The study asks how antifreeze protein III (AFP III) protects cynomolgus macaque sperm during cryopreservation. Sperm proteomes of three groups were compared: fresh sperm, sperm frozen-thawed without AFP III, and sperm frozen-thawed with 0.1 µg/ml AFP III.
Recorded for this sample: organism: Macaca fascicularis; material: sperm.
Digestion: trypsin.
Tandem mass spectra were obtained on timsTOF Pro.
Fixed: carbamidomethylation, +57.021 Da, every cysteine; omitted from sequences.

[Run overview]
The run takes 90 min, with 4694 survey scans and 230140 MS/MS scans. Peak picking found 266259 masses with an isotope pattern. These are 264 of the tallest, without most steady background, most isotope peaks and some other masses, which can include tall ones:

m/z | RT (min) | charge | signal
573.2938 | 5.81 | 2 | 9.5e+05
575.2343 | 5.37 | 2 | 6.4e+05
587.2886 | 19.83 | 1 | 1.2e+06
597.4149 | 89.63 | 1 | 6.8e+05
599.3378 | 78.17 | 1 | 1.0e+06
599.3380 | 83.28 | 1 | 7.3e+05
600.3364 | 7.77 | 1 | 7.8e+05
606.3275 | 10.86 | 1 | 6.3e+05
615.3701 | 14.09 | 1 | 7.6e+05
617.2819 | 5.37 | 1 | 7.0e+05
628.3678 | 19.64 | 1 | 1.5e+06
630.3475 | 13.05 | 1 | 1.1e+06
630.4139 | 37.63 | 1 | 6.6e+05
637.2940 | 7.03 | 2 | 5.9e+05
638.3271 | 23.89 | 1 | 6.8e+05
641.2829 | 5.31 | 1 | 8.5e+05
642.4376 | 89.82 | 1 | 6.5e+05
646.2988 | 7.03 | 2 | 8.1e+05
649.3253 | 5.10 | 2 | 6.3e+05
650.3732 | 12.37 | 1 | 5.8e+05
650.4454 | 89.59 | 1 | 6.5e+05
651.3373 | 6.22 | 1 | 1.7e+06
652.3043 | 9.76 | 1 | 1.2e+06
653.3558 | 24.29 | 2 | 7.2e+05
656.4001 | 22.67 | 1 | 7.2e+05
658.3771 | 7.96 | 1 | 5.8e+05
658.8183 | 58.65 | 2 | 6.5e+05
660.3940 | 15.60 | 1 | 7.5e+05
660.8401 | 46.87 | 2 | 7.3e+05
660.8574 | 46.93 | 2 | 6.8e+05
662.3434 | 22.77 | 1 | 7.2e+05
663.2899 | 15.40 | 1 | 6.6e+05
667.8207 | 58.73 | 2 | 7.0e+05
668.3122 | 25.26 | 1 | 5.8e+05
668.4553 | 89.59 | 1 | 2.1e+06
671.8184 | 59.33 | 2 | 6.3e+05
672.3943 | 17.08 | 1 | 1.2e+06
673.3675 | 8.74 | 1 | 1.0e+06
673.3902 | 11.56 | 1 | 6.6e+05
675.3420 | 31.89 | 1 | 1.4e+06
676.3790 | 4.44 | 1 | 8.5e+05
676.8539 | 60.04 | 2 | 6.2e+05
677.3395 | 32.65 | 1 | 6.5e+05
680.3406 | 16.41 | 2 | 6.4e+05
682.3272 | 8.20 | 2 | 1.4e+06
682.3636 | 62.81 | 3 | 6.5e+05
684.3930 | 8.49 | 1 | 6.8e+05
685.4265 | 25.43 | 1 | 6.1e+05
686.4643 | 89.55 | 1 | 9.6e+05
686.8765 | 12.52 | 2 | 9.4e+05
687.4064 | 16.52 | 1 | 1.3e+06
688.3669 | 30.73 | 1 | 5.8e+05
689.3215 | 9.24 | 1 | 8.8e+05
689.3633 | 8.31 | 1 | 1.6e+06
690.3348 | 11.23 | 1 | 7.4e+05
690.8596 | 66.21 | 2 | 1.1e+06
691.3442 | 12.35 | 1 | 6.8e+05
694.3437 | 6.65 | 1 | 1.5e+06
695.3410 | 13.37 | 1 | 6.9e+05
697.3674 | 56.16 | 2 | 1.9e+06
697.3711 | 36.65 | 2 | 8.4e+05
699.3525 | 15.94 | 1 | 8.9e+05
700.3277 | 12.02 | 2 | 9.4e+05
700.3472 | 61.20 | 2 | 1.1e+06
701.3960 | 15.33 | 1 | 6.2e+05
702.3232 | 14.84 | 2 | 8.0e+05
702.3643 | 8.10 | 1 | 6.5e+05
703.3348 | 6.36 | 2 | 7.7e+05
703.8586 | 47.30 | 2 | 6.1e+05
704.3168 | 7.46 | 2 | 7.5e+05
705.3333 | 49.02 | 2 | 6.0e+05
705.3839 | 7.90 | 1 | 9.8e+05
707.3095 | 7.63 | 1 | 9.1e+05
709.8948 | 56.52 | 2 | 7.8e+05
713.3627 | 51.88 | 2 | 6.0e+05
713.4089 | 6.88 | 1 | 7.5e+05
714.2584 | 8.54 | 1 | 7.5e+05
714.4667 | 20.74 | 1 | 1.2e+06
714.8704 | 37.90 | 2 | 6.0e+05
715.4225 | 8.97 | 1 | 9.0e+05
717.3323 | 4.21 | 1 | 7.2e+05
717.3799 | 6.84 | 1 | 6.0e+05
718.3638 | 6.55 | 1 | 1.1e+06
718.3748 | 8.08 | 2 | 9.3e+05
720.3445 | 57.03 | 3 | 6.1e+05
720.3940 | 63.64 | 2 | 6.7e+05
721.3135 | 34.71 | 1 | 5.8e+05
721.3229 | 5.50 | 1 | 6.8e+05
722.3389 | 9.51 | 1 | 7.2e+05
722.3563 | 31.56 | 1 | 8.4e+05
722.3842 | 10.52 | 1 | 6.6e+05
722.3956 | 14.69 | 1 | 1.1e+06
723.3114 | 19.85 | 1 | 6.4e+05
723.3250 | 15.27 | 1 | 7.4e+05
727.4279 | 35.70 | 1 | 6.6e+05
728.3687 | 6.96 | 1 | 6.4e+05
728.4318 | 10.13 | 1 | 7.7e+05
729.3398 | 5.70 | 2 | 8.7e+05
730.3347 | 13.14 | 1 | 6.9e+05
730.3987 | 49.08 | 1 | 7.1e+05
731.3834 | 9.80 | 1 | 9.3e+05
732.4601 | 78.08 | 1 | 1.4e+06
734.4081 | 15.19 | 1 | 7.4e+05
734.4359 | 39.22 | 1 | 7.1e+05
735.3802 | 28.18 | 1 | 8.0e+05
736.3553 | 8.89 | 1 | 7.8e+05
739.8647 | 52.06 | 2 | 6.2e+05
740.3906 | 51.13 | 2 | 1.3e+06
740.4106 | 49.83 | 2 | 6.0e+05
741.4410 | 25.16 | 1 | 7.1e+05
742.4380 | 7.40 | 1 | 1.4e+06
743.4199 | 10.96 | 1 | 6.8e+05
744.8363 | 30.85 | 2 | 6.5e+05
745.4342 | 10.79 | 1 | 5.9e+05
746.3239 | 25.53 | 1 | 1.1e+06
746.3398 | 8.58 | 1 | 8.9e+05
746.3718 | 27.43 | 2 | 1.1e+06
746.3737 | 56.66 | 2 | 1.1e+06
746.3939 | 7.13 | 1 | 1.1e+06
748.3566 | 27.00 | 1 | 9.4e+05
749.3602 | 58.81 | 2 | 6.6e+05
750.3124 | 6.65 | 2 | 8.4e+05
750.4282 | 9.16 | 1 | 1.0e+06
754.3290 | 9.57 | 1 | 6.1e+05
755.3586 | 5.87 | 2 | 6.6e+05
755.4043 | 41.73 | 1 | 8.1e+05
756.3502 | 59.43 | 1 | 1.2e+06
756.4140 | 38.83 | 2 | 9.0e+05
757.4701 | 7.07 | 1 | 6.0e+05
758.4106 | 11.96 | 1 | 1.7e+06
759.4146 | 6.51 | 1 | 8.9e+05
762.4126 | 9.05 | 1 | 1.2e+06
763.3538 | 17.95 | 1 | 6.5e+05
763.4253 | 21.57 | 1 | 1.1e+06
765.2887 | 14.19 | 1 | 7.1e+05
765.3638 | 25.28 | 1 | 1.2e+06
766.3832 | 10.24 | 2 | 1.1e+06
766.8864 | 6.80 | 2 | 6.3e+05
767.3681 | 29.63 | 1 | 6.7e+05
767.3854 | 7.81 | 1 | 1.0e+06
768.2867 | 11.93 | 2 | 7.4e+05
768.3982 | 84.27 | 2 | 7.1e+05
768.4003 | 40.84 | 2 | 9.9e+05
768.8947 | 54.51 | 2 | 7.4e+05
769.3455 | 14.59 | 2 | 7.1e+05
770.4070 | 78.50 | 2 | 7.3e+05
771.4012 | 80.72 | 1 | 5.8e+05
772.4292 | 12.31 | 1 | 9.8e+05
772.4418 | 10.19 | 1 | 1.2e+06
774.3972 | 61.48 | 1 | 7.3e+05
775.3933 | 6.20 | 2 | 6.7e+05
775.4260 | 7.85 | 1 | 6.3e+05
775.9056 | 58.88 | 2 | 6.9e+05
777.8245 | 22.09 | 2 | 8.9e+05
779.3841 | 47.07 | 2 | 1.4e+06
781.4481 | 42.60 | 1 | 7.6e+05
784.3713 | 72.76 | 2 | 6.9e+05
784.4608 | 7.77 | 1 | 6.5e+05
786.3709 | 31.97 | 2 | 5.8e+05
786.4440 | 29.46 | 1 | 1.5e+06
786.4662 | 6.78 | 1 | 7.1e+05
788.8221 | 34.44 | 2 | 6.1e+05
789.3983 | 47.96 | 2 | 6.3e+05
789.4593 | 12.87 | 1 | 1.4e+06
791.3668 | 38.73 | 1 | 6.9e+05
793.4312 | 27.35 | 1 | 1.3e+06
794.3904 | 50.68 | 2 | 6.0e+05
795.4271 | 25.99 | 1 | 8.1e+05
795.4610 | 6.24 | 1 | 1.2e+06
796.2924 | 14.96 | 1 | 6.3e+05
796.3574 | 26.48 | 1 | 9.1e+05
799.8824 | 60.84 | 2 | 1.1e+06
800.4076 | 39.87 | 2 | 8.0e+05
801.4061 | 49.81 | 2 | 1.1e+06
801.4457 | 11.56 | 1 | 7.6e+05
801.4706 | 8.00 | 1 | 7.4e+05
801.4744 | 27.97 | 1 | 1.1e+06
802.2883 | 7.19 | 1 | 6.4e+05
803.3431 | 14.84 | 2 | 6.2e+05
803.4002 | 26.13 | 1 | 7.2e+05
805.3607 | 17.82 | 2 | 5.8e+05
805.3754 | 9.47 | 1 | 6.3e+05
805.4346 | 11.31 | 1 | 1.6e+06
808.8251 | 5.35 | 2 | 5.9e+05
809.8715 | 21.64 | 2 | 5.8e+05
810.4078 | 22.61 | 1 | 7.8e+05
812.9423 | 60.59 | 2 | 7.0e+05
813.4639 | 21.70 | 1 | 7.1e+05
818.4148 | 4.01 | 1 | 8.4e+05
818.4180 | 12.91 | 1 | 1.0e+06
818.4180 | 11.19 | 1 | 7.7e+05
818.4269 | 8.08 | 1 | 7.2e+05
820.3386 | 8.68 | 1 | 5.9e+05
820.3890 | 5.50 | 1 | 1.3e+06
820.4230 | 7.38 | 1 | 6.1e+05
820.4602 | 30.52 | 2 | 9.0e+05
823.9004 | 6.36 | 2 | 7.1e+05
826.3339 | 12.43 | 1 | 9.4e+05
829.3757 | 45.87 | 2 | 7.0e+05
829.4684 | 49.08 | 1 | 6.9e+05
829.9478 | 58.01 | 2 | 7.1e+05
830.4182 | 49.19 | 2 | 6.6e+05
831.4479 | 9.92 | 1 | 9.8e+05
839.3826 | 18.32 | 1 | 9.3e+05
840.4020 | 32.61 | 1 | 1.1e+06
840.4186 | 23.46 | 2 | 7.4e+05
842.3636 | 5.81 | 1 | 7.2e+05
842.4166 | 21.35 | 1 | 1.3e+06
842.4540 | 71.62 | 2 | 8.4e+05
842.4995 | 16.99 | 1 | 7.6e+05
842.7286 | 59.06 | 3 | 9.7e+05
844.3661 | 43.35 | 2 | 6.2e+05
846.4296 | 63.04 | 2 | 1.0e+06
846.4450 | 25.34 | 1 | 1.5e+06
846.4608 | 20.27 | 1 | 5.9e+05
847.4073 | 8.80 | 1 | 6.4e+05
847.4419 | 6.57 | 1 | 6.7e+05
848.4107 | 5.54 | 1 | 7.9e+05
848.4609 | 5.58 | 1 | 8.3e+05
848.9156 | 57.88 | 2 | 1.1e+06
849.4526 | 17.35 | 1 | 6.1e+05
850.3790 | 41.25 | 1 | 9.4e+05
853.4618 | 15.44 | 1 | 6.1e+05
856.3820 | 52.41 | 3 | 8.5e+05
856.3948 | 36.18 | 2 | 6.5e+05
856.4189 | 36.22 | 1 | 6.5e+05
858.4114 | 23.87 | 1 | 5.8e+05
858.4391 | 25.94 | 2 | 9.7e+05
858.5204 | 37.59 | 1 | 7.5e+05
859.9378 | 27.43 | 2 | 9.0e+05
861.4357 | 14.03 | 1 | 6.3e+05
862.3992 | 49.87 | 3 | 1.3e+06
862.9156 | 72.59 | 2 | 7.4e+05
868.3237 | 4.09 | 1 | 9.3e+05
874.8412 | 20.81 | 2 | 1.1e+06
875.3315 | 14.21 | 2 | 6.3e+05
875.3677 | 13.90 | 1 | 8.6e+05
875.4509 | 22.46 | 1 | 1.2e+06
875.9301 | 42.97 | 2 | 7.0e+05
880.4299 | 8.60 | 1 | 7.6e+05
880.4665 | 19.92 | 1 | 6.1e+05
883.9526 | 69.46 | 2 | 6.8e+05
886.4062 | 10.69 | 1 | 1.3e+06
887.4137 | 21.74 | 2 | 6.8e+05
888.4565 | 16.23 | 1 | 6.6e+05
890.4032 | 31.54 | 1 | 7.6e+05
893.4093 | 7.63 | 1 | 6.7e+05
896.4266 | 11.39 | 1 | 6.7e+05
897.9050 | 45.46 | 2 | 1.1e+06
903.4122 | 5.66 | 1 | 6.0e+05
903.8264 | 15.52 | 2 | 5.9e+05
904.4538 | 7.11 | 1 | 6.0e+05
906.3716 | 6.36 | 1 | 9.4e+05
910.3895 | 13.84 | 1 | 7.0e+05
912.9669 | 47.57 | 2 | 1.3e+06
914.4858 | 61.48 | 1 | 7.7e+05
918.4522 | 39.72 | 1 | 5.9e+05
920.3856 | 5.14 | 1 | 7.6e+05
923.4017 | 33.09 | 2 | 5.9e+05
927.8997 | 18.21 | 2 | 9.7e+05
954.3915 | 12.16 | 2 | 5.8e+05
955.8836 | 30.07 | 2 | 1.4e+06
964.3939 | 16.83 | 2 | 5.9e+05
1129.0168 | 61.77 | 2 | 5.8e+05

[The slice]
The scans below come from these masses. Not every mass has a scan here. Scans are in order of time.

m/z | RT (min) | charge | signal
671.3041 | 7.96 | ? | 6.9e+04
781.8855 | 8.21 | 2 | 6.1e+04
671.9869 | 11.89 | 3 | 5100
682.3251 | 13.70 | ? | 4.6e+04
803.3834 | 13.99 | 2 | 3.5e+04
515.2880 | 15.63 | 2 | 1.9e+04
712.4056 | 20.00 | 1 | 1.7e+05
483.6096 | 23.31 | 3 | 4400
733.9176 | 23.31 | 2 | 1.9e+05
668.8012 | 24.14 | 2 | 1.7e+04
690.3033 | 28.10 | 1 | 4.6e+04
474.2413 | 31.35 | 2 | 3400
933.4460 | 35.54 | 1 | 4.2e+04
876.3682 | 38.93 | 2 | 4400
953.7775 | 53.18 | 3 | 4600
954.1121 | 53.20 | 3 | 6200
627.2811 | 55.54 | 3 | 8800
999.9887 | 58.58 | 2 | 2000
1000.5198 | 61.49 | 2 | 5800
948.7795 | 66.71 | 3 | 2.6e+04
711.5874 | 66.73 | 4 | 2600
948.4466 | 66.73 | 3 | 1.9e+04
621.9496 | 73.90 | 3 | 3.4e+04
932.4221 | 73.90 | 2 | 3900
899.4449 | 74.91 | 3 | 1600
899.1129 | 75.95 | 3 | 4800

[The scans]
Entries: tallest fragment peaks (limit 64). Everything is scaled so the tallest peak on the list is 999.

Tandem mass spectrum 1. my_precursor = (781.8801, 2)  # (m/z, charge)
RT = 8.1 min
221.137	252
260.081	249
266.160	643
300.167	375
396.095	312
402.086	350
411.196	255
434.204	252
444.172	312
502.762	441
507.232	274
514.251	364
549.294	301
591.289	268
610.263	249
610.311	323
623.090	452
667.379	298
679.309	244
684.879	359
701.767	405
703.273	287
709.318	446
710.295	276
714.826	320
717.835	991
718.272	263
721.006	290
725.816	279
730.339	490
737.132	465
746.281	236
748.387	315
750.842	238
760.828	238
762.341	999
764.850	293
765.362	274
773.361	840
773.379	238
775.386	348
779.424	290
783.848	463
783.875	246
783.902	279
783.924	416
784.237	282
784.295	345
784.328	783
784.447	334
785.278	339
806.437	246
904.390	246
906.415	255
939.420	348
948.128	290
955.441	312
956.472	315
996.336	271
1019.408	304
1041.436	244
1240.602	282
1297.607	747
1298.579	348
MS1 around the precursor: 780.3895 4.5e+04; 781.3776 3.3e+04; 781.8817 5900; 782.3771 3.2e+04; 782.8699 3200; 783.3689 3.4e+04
Best hit: KHGQGTFIYPDGSR, probability 90%
Assignments:
y13²⁺	717.84
y12	1297.61
b2	266.16
y13-NH3²⁺	709.32
y11	1240.60
b6-H2O	591.29
y4	434.20
prec-NH3²⁺	773.38

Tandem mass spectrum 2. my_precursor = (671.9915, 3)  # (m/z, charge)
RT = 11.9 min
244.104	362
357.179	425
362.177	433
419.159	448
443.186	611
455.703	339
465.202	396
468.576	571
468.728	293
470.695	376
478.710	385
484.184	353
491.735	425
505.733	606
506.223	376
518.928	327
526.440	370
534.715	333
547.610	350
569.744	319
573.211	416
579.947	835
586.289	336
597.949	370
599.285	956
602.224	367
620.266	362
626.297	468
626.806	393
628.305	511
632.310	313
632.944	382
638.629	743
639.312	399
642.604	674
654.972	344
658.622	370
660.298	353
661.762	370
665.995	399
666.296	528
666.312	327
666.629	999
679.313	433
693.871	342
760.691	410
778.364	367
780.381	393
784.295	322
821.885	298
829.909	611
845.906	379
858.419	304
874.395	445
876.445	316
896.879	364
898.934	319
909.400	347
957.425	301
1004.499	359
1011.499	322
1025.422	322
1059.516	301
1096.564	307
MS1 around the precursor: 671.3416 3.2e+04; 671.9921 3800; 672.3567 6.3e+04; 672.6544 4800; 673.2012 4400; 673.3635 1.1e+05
Best hit: AFHSSLHETIQKPYNQN, probability 40%
Assignments:
y14²⁺	829.91
b9²⁺	505.73
y7-NH3	874.40
prec-H2O³⁺	666.00
b7	780.38
y8	1004.50
prec-NH3³⁺	666.31

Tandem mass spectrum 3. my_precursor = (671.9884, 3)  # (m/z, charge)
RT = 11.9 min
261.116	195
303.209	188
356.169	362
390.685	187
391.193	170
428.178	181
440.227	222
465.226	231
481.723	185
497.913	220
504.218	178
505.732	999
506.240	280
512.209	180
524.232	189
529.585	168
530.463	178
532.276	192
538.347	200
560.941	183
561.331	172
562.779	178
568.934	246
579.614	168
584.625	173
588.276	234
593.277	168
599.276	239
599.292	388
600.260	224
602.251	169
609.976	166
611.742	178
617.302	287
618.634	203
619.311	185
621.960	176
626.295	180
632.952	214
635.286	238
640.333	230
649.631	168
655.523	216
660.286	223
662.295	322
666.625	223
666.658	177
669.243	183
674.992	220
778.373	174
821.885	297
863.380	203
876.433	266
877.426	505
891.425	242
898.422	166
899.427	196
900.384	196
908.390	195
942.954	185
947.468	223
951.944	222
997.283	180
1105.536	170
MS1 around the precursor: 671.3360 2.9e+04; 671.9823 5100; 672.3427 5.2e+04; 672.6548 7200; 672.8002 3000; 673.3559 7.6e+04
Best hit: AFHSSLHETIQKPYNQN, probability 70%
Assignments:
b9²⁺	505.73
b15²⁺	877.43
y15³⁺	599.29
b3	356.17
b11-H2O²⁺	617.30
y7	891.43
y2	261.12
b7²⁺	390.69
b11²⁺	626.30
b10-H2O	1105.54
y15²⁺	898.42

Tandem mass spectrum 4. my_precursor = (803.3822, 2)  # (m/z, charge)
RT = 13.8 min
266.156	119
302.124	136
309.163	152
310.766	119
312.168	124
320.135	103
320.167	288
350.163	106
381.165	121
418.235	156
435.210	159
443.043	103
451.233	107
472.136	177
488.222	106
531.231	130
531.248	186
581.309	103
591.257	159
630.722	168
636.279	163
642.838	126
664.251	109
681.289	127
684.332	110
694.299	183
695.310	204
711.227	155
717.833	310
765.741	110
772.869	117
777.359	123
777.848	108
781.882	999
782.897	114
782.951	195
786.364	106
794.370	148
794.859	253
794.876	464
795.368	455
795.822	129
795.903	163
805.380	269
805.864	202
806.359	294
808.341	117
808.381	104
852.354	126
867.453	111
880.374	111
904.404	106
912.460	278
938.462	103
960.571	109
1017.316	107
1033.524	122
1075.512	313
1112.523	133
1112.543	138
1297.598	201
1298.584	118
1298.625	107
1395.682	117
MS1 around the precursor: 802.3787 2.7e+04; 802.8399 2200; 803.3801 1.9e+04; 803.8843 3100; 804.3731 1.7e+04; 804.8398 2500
Best hit: K(+43.01)HGQGTFIYPDGSR, probability 40%
Assignments:
prec-NH3²⁺	794.88
b9	1075.51
y13²⁺	717.83
b8	912.46
y12	1297.60
y5	531.25
y6	694.30
b2	309.16
prec-H2O²⁺	794.37
y10	1112.54

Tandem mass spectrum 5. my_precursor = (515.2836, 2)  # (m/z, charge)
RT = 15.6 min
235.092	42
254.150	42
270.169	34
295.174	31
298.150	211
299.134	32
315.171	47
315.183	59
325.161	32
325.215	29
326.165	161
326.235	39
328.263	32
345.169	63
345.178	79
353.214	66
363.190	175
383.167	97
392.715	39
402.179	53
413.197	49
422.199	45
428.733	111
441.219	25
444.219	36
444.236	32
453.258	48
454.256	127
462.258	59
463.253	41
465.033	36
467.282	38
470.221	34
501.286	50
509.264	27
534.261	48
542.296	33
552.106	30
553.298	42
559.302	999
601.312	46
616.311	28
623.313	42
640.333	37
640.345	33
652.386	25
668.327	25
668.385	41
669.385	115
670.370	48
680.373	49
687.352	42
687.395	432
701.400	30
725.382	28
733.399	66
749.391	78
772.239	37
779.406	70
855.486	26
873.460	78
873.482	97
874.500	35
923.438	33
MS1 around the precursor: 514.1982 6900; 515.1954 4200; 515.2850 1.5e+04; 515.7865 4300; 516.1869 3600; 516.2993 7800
Best hit: GVWKPVESK, probability 99%
Assignments:
y5	559.30
y6	687.40
y3	363.19
y6-H2O	669.39
y7-NH3²⁺	428.73
y7	873.48
y3-H2O	345.18
b7-NH3	779.41
a3	315.18
y4	462.26
y6-NH3	670.37
b4-H2O	453.26
b3-H2O	325.16
y7-H2O	855.49

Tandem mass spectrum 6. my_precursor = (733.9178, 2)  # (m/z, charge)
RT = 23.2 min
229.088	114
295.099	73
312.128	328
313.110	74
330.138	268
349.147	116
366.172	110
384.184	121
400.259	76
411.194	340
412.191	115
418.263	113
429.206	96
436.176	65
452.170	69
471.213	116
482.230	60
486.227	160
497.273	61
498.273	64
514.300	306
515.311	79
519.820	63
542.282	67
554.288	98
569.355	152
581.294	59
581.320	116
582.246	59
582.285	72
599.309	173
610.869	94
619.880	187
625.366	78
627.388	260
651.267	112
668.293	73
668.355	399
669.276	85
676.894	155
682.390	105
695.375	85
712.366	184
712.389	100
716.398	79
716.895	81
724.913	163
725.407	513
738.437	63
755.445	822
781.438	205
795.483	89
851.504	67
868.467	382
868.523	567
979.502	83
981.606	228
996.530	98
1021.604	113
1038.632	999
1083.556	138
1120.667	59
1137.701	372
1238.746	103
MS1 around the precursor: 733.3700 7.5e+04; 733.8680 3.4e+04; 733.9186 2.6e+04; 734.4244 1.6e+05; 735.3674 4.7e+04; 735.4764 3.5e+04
Best hit: NNTVGLIQLNRPK, probability 99%
Assignments:
y9	1038.63
y6	755.45
y7	868.52
prec-NH3²⁺	725.41
y10	1137.70
b4-H2O	411.19
b3-H2O	312.13
y4	514.30
b3	330.14
y5	627.39
y8	981.61
y11²⁺	619.88
b6	599.31
prec-H2O²⁺	724.91
b5	486.23
y12²⁺	676.89
y10²⁺	569.36
b2	229.09
y9-NH3	1021.60
y11	1238.75
b7	712.39
b4	429.21
y11-H2O²⁺	610.87
y3	400.26
b3-NH3	313.11
b6-NH3	582.29
y7-NH3	851.50
y9²⁺	519.82
y4-NH3	497.27
b6-H2O	581.29
y10-NH3	1120.67

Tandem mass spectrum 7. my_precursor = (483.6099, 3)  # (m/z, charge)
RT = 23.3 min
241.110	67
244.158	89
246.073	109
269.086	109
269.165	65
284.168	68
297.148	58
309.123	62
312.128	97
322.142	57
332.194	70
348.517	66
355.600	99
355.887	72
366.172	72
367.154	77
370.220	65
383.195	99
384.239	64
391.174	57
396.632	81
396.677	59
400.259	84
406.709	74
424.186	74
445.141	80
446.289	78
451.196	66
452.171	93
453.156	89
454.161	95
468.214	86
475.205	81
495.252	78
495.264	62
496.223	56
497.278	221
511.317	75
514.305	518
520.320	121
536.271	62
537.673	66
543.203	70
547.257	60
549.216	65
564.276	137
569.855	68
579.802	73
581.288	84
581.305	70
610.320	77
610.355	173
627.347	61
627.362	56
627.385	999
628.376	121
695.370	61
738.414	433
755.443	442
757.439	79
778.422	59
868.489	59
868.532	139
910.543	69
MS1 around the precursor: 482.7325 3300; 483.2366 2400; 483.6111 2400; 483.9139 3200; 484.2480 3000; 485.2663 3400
Relative to scan 6, this peptide measures about 18.01 Da lighter. The peaks in common include that scan's y3, y4, y5, y6 and y7. Moved by the same mass: that scan's b3 to 312.13, b5 to 468.21, b6 to 581.31.
Best hit: NNT(-18.01)VGLIQLNRPK, probability 80%
Assignments:
y5	627.39
y4	514.31
y6	755.44
y6-NH3	738.41
y4-NH3	497.28
y5-NH3	610.36
y7	868.53
b6-NH3	564.28
b3	312.13
b5	468.21
y3	400.26
y9-NH3²⁺	511.32
b6	581.31
b5-NH3	451.20

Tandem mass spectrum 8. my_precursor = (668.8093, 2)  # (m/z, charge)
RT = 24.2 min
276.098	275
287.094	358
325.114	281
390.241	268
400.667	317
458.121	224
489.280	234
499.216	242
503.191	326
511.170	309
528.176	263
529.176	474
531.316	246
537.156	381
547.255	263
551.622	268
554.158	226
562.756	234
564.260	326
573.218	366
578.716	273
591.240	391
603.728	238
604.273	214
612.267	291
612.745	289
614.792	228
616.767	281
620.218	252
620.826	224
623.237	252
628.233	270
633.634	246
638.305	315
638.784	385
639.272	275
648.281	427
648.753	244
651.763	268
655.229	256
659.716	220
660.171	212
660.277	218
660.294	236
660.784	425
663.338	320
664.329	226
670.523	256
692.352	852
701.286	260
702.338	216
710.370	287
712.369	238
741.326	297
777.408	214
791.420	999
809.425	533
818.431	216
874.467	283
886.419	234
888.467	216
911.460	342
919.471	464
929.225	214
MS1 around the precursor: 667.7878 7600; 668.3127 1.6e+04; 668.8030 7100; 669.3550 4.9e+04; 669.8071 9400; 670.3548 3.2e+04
Best hit: unassigned

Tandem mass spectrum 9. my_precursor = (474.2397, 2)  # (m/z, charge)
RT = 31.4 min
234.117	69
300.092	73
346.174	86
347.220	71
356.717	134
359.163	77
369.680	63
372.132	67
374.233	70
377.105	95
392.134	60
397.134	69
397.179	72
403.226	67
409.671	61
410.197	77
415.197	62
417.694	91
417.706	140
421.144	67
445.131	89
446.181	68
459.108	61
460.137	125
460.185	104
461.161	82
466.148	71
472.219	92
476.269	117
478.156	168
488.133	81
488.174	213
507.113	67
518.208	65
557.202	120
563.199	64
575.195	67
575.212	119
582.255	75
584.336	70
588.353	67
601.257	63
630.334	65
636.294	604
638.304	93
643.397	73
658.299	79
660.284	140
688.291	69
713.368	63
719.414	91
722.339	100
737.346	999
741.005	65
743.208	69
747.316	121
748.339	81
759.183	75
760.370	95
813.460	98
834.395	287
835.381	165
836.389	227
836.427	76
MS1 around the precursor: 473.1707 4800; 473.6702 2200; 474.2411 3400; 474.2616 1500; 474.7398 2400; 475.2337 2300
Best hit: LPTCESLK, probability 99%
Assignments:
y6	737.35
y5	636.29
y7	834.40
internal PTCE	488.17
internal TCES	478.16
y7²⁺	417.71
internal PTCES	575.21
y4	476.27
b4	472.22
b6	688.29
b5	601.26

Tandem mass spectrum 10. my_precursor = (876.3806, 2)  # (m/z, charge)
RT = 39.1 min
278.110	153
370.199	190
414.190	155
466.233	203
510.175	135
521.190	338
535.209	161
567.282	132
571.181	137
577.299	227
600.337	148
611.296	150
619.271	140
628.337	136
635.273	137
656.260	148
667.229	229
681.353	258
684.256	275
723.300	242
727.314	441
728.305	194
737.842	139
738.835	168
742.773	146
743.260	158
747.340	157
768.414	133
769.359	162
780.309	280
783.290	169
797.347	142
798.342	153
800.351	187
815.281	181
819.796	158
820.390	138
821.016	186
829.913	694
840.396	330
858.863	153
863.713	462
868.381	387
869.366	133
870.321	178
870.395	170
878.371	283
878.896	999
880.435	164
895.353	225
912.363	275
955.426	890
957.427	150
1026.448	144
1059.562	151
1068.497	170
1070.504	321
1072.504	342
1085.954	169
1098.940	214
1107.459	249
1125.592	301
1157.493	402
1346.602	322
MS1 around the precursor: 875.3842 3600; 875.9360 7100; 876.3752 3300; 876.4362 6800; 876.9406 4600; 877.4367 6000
Best hit: YNQDYLDICTYQR, probability 99%
Assignments:
y7	955.43
y5	727.31
b4	521.19
y6	840.40
y10	1346.60
b6-NH3	780.31
b5	684.26
b7	912.36
b5-NH3	667.23
b7-NH3	895.35
y3	466.23
y8	1068.50
b2	278.11
a5	656.26
b6	797.35
y11²⁺	737.84
y4	567.28

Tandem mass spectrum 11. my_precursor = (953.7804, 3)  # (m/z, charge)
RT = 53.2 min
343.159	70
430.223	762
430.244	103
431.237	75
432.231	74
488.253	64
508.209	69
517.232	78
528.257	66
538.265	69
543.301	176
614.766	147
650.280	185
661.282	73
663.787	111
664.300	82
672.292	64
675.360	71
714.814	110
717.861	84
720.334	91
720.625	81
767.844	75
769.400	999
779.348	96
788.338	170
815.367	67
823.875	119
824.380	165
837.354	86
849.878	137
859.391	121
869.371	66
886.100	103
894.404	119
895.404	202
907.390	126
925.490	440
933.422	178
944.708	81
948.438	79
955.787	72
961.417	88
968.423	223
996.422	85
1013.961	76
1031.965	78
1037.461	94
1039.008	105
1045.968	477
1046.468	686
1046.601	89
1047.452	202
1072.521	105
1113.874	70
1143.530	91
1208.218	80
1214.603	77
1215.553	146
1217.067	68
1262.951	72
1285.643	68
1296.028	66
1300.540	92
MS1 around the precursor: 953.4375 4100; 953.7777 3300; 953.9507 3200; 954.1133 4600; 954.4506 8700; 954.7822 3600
Best hit: TPHCFLTDQGAAQFAAAM(+15.99)GVPEIPGEK, probability 90%
Assignments:
y7	769.40
y4	430.22
b20²⁺ M+1	1046.47
b20²⁺	1045.97
y9	925.49
b12²⁺	650.28
y5	543.30
b11²⁺	614.77
b23²⁺	1215.55
b16-H2O²⁺	849.88
b17²⁺	894.40
y10	1072.52
b14-NH3²⁺	779.35
b20-NH3²⁺	1037.46
b19²⁺	996.42
y12	1214.60
y13	1285.64
y10-NH3²⁺	528.26

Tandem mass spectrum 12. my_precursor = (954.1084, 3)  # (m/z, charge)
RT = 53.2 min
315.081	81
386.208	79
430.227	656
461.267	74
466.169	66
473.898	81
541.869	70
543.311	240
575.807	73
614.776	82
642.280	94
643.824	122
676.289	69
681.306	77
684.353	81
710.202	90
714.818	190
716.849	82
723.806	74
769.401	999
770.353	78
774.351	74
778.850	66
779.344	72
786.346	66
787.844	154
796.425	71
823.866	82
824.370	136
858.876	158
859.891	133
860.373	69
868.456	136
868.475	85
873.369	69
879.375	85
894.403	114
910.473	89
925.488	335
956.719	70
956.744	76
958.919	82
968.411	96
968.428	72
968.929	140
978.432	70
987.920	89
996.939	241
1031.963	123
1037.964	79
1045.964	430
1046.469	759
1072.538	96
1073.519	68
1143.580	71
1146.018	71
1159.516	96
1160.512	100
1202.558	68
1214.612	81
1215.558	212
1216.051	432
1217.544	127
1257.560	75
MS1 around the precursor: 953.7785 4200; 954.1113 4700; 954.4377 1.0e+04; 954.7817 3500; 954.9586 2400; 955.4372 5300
Compared with scan 11, the neutral mass is about 0.98 Da heavier. The peaks in common include that scan's b11²⁺, y4, y5, y7, y9, y10 and y12. Shifted by that mass, divided by the ion's charge: that scan's b20²⁺ to 1046.47, b23²⁺ to 1216.05.
Best hit: TPHCFLTDQGAAQ(+0.98)FAAAM(+15.99)GVPEIPGEK, probability 75% / TPHCFLTDQ(+0.98)GAAQFAAAM(+15.99)GVPEIPGEK, probability 10%
These differ only in where the modification sits.
Assignments, taking the likeliest candidate:
y7	769.40
b20²⁺	1046.47
y4	430.23
b23²⁺	1216.05
y9	925.49
b19²⁺	996.94
y5	543.31
b13²⁺	714.82
b18²⁺ M+1	968.93
b15²⁺ M+1	824.37
y10	1072.54
b22²⁺	1159.52
b19-H2O²⁺	987.92
y8	868.48
y14²⁺	716.85
b15²⁺	823.87
b11²⁺	614.78
y12	1214.61
b20-NH3²⁺	1037.96
b14-H2O²⁺	779.34
b18²⁺	968.43
y11	1143.58

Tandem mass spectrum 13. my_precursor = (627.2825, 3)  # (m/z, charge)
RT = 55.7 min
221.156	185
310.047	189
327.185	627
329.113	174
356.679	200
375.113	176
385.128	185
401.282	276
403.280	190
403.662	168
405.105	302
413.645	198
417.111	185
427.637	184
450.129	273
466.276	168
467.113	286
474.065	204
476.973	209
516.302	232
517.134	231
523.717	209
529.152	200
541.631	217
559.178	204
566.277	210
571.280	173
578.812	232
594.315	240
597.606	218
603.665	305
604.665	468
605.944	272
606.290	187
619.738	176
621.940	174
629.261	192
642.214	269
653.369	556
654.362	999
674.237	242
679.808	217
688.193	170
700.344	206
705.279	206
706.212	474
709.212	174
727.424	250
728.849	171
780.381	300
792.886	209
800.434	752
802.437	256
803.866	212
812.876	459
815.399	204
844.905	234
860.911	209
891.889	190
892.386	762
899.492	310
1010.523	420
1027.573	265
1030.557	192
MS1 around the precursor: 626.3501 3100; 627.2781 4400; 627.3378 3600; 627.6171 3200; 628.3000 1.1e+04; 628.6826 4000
Best hit: PCDEGM(+15.99)FQVFHDLLR, probability 99%
Assignments:
y6	800.43
y5²⁺	327.19
y5	653.37
b6	706.21
y8-NH3	1010.52
y7	899.49
internal CDE	405.11
y3	401.28
prec-CH4SO³⁺	605.94
b6-CH4SO	642.21
y8	1027.57
y4	516.30
y9-H2O²⁺	578.81
b5	559.18
y14²⁺	891.89
b6-H2O	688.19

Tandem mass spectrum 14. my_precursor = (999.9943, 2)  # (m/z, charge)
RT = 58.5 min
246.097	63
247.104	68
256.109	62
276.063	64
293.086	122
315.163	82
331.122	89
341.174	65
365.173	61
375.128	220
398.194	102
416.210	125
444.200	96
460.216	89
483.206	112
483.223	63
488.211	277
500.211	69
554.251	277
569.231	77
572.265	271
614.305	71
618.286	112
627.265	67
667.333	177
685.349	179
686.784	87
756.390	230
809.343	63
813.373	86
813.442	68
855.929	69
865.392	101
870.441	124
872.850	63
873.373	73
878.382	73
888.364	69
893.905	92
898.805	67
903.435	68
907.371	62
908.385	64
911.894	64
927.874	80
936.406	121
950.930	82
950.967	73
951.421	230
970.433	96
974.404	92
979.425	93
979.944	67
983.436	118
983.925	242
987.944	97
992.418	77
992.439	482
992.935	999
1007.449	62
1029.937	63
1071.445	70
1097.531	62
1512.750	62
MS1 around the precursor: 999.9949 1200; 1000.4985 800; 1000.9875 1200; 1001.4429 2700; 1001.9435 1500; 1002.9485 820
Best hit: VCDLPLDCPVQDVTVIR, probability 90%
Assignments:
b4	488.21
y13²⁺	756.39
b3	375.13
y15²⁺	870.44
a4	460.22
b7	813.37
y7-NH3	813.44

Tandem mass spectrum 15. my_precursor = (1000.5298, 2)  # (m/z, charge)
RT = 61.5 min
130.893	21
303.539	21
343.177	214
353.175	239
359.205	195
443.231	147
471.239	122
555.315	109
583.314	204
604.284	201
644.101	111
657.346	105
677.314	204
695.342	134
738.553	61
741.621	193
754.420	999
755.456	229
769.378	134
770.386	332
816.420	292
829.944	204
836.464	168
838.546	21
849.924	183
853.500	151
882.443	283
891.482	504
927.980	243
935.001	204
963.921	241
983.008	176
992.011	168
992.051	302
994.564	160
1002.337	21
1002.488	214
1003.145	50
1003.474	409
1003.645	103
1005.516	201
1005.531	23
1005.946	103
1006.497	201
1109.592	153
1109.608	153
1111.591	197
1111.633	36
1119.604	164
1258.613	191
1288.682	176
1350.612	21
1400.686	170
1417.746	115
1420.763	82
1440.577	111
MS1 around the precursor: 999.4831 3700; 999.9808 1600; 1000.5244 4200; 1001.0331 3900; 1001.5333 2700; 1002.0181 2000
Best hit: NQVQIEGLINHPPWNLK, probability 50%
Assignments:
y6	754.42
y7	891.48
b5	583.31
y14²⁺	829.94
y16-NH3²⁺	935.00
prec-NH3²⁺	992.01
b10	1109.59
b6-NH3	695.34
b7	769.38
y12	1417.75
y8	1005.53

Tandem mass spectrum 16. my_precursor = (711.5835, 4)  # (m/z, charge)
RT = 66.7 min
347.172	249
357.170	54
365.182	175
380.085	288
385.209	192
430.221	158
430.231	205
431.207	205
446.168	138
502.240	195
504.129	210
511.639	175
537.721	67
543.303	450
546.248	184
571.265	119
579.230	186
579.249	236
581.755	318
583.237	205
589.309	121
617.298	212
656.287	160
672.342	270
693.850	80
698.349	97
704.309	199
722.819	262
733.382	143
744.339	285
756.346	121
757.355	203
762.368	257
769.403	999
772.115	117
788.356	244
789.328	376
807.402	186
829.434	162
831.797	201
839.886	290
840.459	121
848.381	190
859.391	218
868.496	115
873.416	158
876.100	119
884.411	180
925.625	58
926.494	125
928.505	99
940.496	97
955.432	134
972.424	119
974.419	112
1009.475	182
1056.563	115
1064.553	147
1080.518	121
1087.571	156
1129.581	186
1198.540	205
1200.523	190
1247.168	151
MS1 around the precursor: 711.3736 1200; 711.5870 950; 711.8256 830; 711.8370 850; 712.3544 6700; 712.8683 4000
Relative to scan 11, the neutral mass is about 16.01 Da lighter. Shared peaks include scan 11's y4, y5 and y7.
Best hit: TPHCFLTDQGAAQFAAAMGVPEIPGEK, probability 60%
Assignments:
y7	769.40
y5	543.30
internal AQF	347.17
b10²⁺	579.25
y4	430.23
b23-H2O²⁺	1198.54
y7²⁺	385.21
b6	756.35
b8	972.42

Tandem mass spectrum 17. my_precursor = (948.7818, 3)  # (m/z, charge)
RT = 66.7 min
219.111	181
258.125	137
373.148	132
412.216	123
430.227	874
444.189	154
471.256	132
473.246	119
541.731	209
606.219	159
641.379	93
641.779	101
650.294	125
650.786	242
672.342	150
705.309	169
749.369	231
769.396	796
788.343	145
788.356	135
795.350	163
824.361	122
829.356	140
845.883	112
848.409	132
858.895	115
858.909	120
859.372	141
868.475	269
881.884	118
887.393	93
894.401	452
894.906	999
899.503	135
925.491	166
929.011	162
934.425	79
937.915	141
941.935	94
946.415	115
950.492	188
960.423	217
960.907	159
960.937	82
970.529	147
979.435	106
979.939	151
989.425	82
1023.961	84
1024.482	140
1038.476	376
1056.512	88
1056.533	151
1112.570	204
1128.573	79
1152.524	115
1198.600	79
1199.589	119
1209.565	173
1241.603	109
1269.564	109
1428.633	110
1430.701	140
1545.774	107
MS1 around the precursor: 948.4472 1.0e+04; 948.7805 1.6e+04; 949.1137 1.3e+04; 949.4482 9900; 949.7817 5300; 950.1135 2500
Best hit: TPHCFLTDQGAAQ(+0.98)FAAAMGVPEIPGEK, probability 45% / TPHCFLTDQ(+0.98)GAAQFAAAMGVPEIPGEK, probability 20% / TPHCFLTDQGAAQFAAAMGVPEIPGEK isolated at M+1, probability 20%
Assignments, taking the likeliest candidate:
b17²⁺	894.91
y4	430.23
y7	769.40
b20²⁺	1038.48
y8	868.48
b18²⁺	960.42
b9-H2O²⁺	541.73
internal FA	219.11
y9	925.49
b19-H2O²⁺	979.94
y10	1056.53
b14²⁺	788.34
b16²⁺	859.37
b12²⁺	650.29
y4-H2O	412.22
b13	1428.63
y15	1545.77
b12-NH3²⁺	641.78
y12	1198.60

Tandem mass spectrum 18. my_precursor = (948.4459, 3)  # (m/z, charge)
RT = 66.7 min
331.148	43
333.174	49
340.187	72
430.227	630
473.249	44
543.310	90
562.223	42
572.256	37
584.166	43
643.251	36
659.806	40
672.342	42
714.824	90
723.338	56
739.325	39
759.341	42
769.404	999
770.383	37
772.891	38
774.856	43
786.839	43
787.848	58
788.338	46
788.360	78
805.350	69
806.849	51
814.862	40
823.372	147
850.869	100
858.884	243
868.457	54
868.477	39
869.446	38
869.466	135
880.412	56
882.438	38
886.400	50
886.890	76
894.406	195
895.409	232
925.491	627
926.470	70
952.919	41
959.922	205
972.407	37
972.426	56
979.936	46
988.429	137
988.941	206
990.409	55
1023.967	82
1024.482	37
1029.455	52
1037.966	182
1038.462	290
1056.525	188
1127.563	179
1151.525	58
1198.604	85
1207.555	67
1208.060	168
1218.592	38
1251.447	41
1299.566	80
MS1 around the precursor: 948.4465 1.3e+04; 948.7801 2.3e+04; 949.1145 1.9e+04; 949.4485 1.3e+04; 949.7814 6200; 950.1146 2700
Against scan 11, the neutral mass is about 16.00 Da lighter. The peaks in common include scan 11's b17²⁺, y4, y5, y7 and y9. Shifted by that mass, divided by the ion's charge: that scan's b19²⁺ to 988.43, b20²⁺ to 1037.97, b23²⁺ to 1207.56, y10 to 1056.53, y12 to 1198.60.
Best hit: TPHCFLTDQGAAQFAAAMGVPEIPGEK, probability 90%
Assignments:
y7	769.40
y4	430.23
y9	925.49
b20²⁺ M+1	1038.46
b16²⁺	858.88
b18²⁺	959.92
b17²⁺	894.41
y10	1056.53
b20²⁺	1037.97
y11	1127.56
b23²⁺ M+1	1208.06
b15²⁺	823.37
b19²⁺	988.43
y5	543.31
y12	1198.60
b12	1299.57
b23²⁺	1207.56
b14²⁺	787.85
b8	972.43
b20-NH3²⁺	1029.46
y3	333.17
y6	672.34
b15-NH3²⁺	814.86
y8	868.48
y15²⁺	772.89
b5	643.25

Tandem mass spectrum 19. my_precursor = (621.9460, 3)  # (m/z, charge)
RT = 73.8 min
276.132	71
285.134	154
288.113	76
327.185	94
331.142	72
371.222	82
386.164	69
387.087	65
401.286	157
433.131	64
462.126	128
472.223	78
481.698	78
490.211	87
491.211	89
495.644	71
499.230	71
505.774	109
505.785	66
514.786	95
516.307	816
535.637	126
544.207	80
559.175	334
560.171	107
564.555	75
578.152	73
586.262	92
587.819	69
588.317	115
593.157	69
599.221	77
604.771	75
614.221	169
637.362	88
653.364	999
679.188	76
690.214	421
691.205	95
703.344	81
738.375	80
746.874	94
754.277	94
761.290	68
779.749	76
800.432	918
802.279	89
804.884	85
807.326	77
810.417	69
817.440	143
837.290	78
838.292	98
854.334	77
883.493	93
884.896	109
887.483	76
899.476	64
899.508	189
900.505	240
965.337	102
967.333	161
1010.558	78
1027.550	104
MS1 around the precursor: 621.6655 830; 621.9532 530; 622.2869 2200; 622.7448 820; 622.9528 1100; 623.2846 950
Compared with scan 13, the neutral mass is about 16.01 Da lighter. Shared peaks include scan 13's b5, y3, y4, y5, y5²⁺, y6, y7 and y8. Moved by the same mass: that scan's b6 to 690.21.
Best hit: PCDEGMFQVFHDLLR, probability 99%
Assignments:
y5	653.36
y6	800.43
y4	516.31
b6	690.21
b5	559.18
y7	899.51
y3	401.29
internal FH	285.13
internal CDEG	462.13
y8-NH3²⁺	505.77
y8	1027.55
b8	965.34
y5²⁺	327.19
b7	837.29
internal FQ	276.13
y9²⁺	587.82
internal DEGM	433.13

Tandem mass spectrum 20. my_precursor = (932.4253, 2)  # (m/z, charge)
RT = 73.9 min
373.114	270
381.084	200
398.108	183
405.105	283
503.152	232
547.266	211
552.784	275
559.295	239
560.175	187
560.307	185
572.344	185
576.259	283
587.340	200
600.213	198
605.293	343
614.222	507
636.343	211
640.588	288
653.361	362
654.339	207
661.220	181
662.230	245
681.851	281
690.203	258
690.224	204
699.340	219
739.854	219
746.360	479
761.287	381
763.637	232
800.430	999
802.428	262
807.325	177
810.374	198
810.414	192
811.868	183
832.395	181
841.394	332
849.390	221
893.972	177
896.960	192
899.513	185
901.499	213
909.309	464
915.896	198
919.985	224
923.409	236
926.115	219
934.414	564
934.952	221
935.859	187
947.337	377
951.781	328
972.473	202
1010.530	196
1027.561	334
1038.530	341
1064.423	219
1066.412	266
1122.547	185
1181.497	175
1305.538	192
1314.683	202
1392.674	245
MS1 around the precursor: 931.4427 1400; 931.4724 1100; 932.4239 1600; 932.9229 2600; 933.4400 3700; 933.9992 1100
The same neutral mass as scan 19, at another charge and at about the same time. Recurring here: that scan's b6, y5, y6, y7 and y8.
Best hit: PCDEGMFQVFHDLLR, probability 99%
Assignments:
y6	800.43
y12²⁺	746.36
b8-H2O	947.34
y5	653.36
y8	1027.56
internal CDE	405.11
y11²⁺	681.85
b3	373.11
prec-H2O²⁺	923.41
b9	1064.42
y5-NH3	636.34
b6	690.22
y8-NH3	1010.53
y7	899.51

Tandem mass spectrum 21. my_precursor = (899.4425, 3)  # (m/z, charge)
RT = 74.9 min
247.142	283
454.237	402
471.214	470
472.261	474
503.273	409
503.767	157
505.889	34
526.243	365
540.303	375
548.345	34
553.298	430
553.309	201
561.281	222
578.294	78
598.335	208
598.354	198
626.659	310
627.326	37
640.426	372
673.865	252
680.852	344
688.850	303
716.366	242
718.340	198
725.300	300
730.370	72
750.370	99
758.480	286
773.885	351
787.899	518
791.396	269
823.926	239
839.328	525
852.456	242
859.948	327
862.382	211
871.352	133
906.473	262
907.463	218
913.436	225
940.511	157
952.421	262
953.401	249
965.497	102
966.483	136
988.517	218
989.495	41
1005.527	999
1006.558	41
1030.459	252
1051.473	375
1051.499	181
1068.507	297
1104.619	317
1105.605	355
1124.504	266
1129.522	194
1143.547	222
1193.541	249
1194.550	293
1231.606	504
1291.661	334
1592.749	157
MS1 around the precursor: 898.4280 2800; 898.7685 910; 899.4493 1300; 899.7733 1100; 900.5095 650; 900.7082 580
Best hit: HTPELSQLVVN(+0.98)AGGVAAVIDCIGSCK, probability 60%
Assignments:
b9	1005.53
y7	839.33
b16²⁺	787.90
b9²⁺	503.27
y9²⁺	526.24
b10	1104.62
b8	906.47
y8	952.42
b9-NH3	988.52
y9	1051.50
y16	1592.75
b5	578.29
y15-H2O²⁺	730.37

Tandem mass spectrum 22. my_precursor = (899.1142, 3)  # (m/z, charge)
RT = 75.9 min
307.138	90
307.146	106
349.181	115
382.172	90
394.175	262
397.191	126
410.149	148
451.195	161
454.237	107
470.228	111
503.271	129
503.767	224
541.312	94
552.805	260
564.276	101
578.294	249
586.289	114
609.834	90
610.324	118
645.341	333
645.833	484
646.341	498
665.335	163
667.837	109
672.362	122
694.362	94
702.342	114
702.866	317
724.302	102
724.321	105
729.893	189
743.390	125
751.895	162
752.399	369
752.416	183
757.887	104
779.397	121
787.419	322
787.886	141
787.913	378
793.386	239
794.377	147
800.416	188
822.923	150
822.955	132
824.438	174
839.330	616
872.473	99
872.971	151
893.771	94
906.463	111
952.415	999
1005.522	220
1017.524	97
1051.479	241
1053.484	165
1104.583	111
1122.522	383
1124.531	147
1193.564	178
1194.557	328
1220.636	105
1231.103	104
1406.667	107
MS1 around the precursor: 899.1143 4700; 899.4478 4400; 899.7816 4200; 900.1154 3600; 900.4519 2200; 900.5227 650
Best hit: HTPELSQLVVNAGGVAAVIDCIGSCK, probability 99%
Assignments:
y8	952.42
y7	839.33
y10	1122.52
b12²⁺	645.34
b16²⁺	787.42
y3	394.18
b10²⁺	552.81
b5	578.29
y9	1051.48
b7	793.39
b9	1005.52
y11	1193.56
b6	665.34
b15²⁺	751.90
y4	451.20
b18²⁺ M+1	872.97
b17²⁺	822.92
b9²⁺	503.27
b7²⁺	397.19
b15-NH3²⁺	743.39
b8	906.46
y14	1406.67
y2	307.15
y6	724.32
y24-NH3²⁺	1220.64
y5	564.28
b18²⁺	872.47
b11²⁺	609.83

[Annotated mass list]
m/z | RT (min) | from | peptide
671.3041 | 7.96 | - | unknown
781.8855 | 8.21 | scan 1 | KHGQGTFIYPDGSR
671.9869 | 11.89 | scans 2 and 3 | AFHSSLHETIQKPYNQN (uncertain)
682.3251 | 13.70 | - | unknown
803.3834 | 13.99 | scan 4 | K(+43.01)HGQGTFIYPDGSR (only a guess)
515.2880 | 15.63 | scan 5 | GVWKPVESK
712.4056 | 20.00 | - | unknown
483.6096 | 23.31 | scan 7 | NNT(-18.01)VGLIQLNRPK (uncertain)
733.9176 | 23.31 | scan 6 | NNTVGLIQLNRPK
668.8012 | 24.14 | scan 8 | unknown
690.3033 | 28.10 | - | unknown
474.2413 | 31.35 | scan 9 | LPTCESLK
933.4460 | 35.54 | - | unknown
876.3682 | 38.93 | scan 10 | YNQDYLDICTYQR
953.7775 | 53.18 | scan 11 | TPHCFLTDQGAAQFAAAM(+15.99)GVPEIPGEK
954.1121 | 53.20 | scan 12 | TPHCFLTDQGAAQ(+0.98)FAAAM(+15.99)GVPEIPGEK (site uncertain)
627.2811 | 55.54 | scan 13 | PCDEGM(+15.99)FQVFHDLLR
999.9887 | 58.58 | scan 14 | VCDLPLDCPVQDVTVIR
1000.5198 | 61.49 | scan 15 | NQVQIEGLINHPPWNLK (uncertain)
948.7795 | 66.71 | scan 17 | TPHCFLTDQGAAQ(+0.98)FAAAMGVPEIPGEK (modification uncertain)
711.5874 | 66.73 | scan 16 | TPHCFLTDQGAAQFAAAMGVPEIPGEK (uncertain)
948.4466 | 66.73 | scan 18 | TPHCFLTDQGAAQFAAAMGVPEIPGEK
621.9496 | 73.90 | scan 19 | PCDEGMFQVFHDLLR
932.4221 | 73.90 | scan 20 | PCDEGMFQVFHDLLR
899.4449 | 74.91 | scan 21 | HTPELSQLVVN(+0.98)AGGVAAVIDCIGSCK (uncertain)
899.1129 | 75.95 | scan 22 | HTPELSQLVVNAGGVAAVIDCIGSCK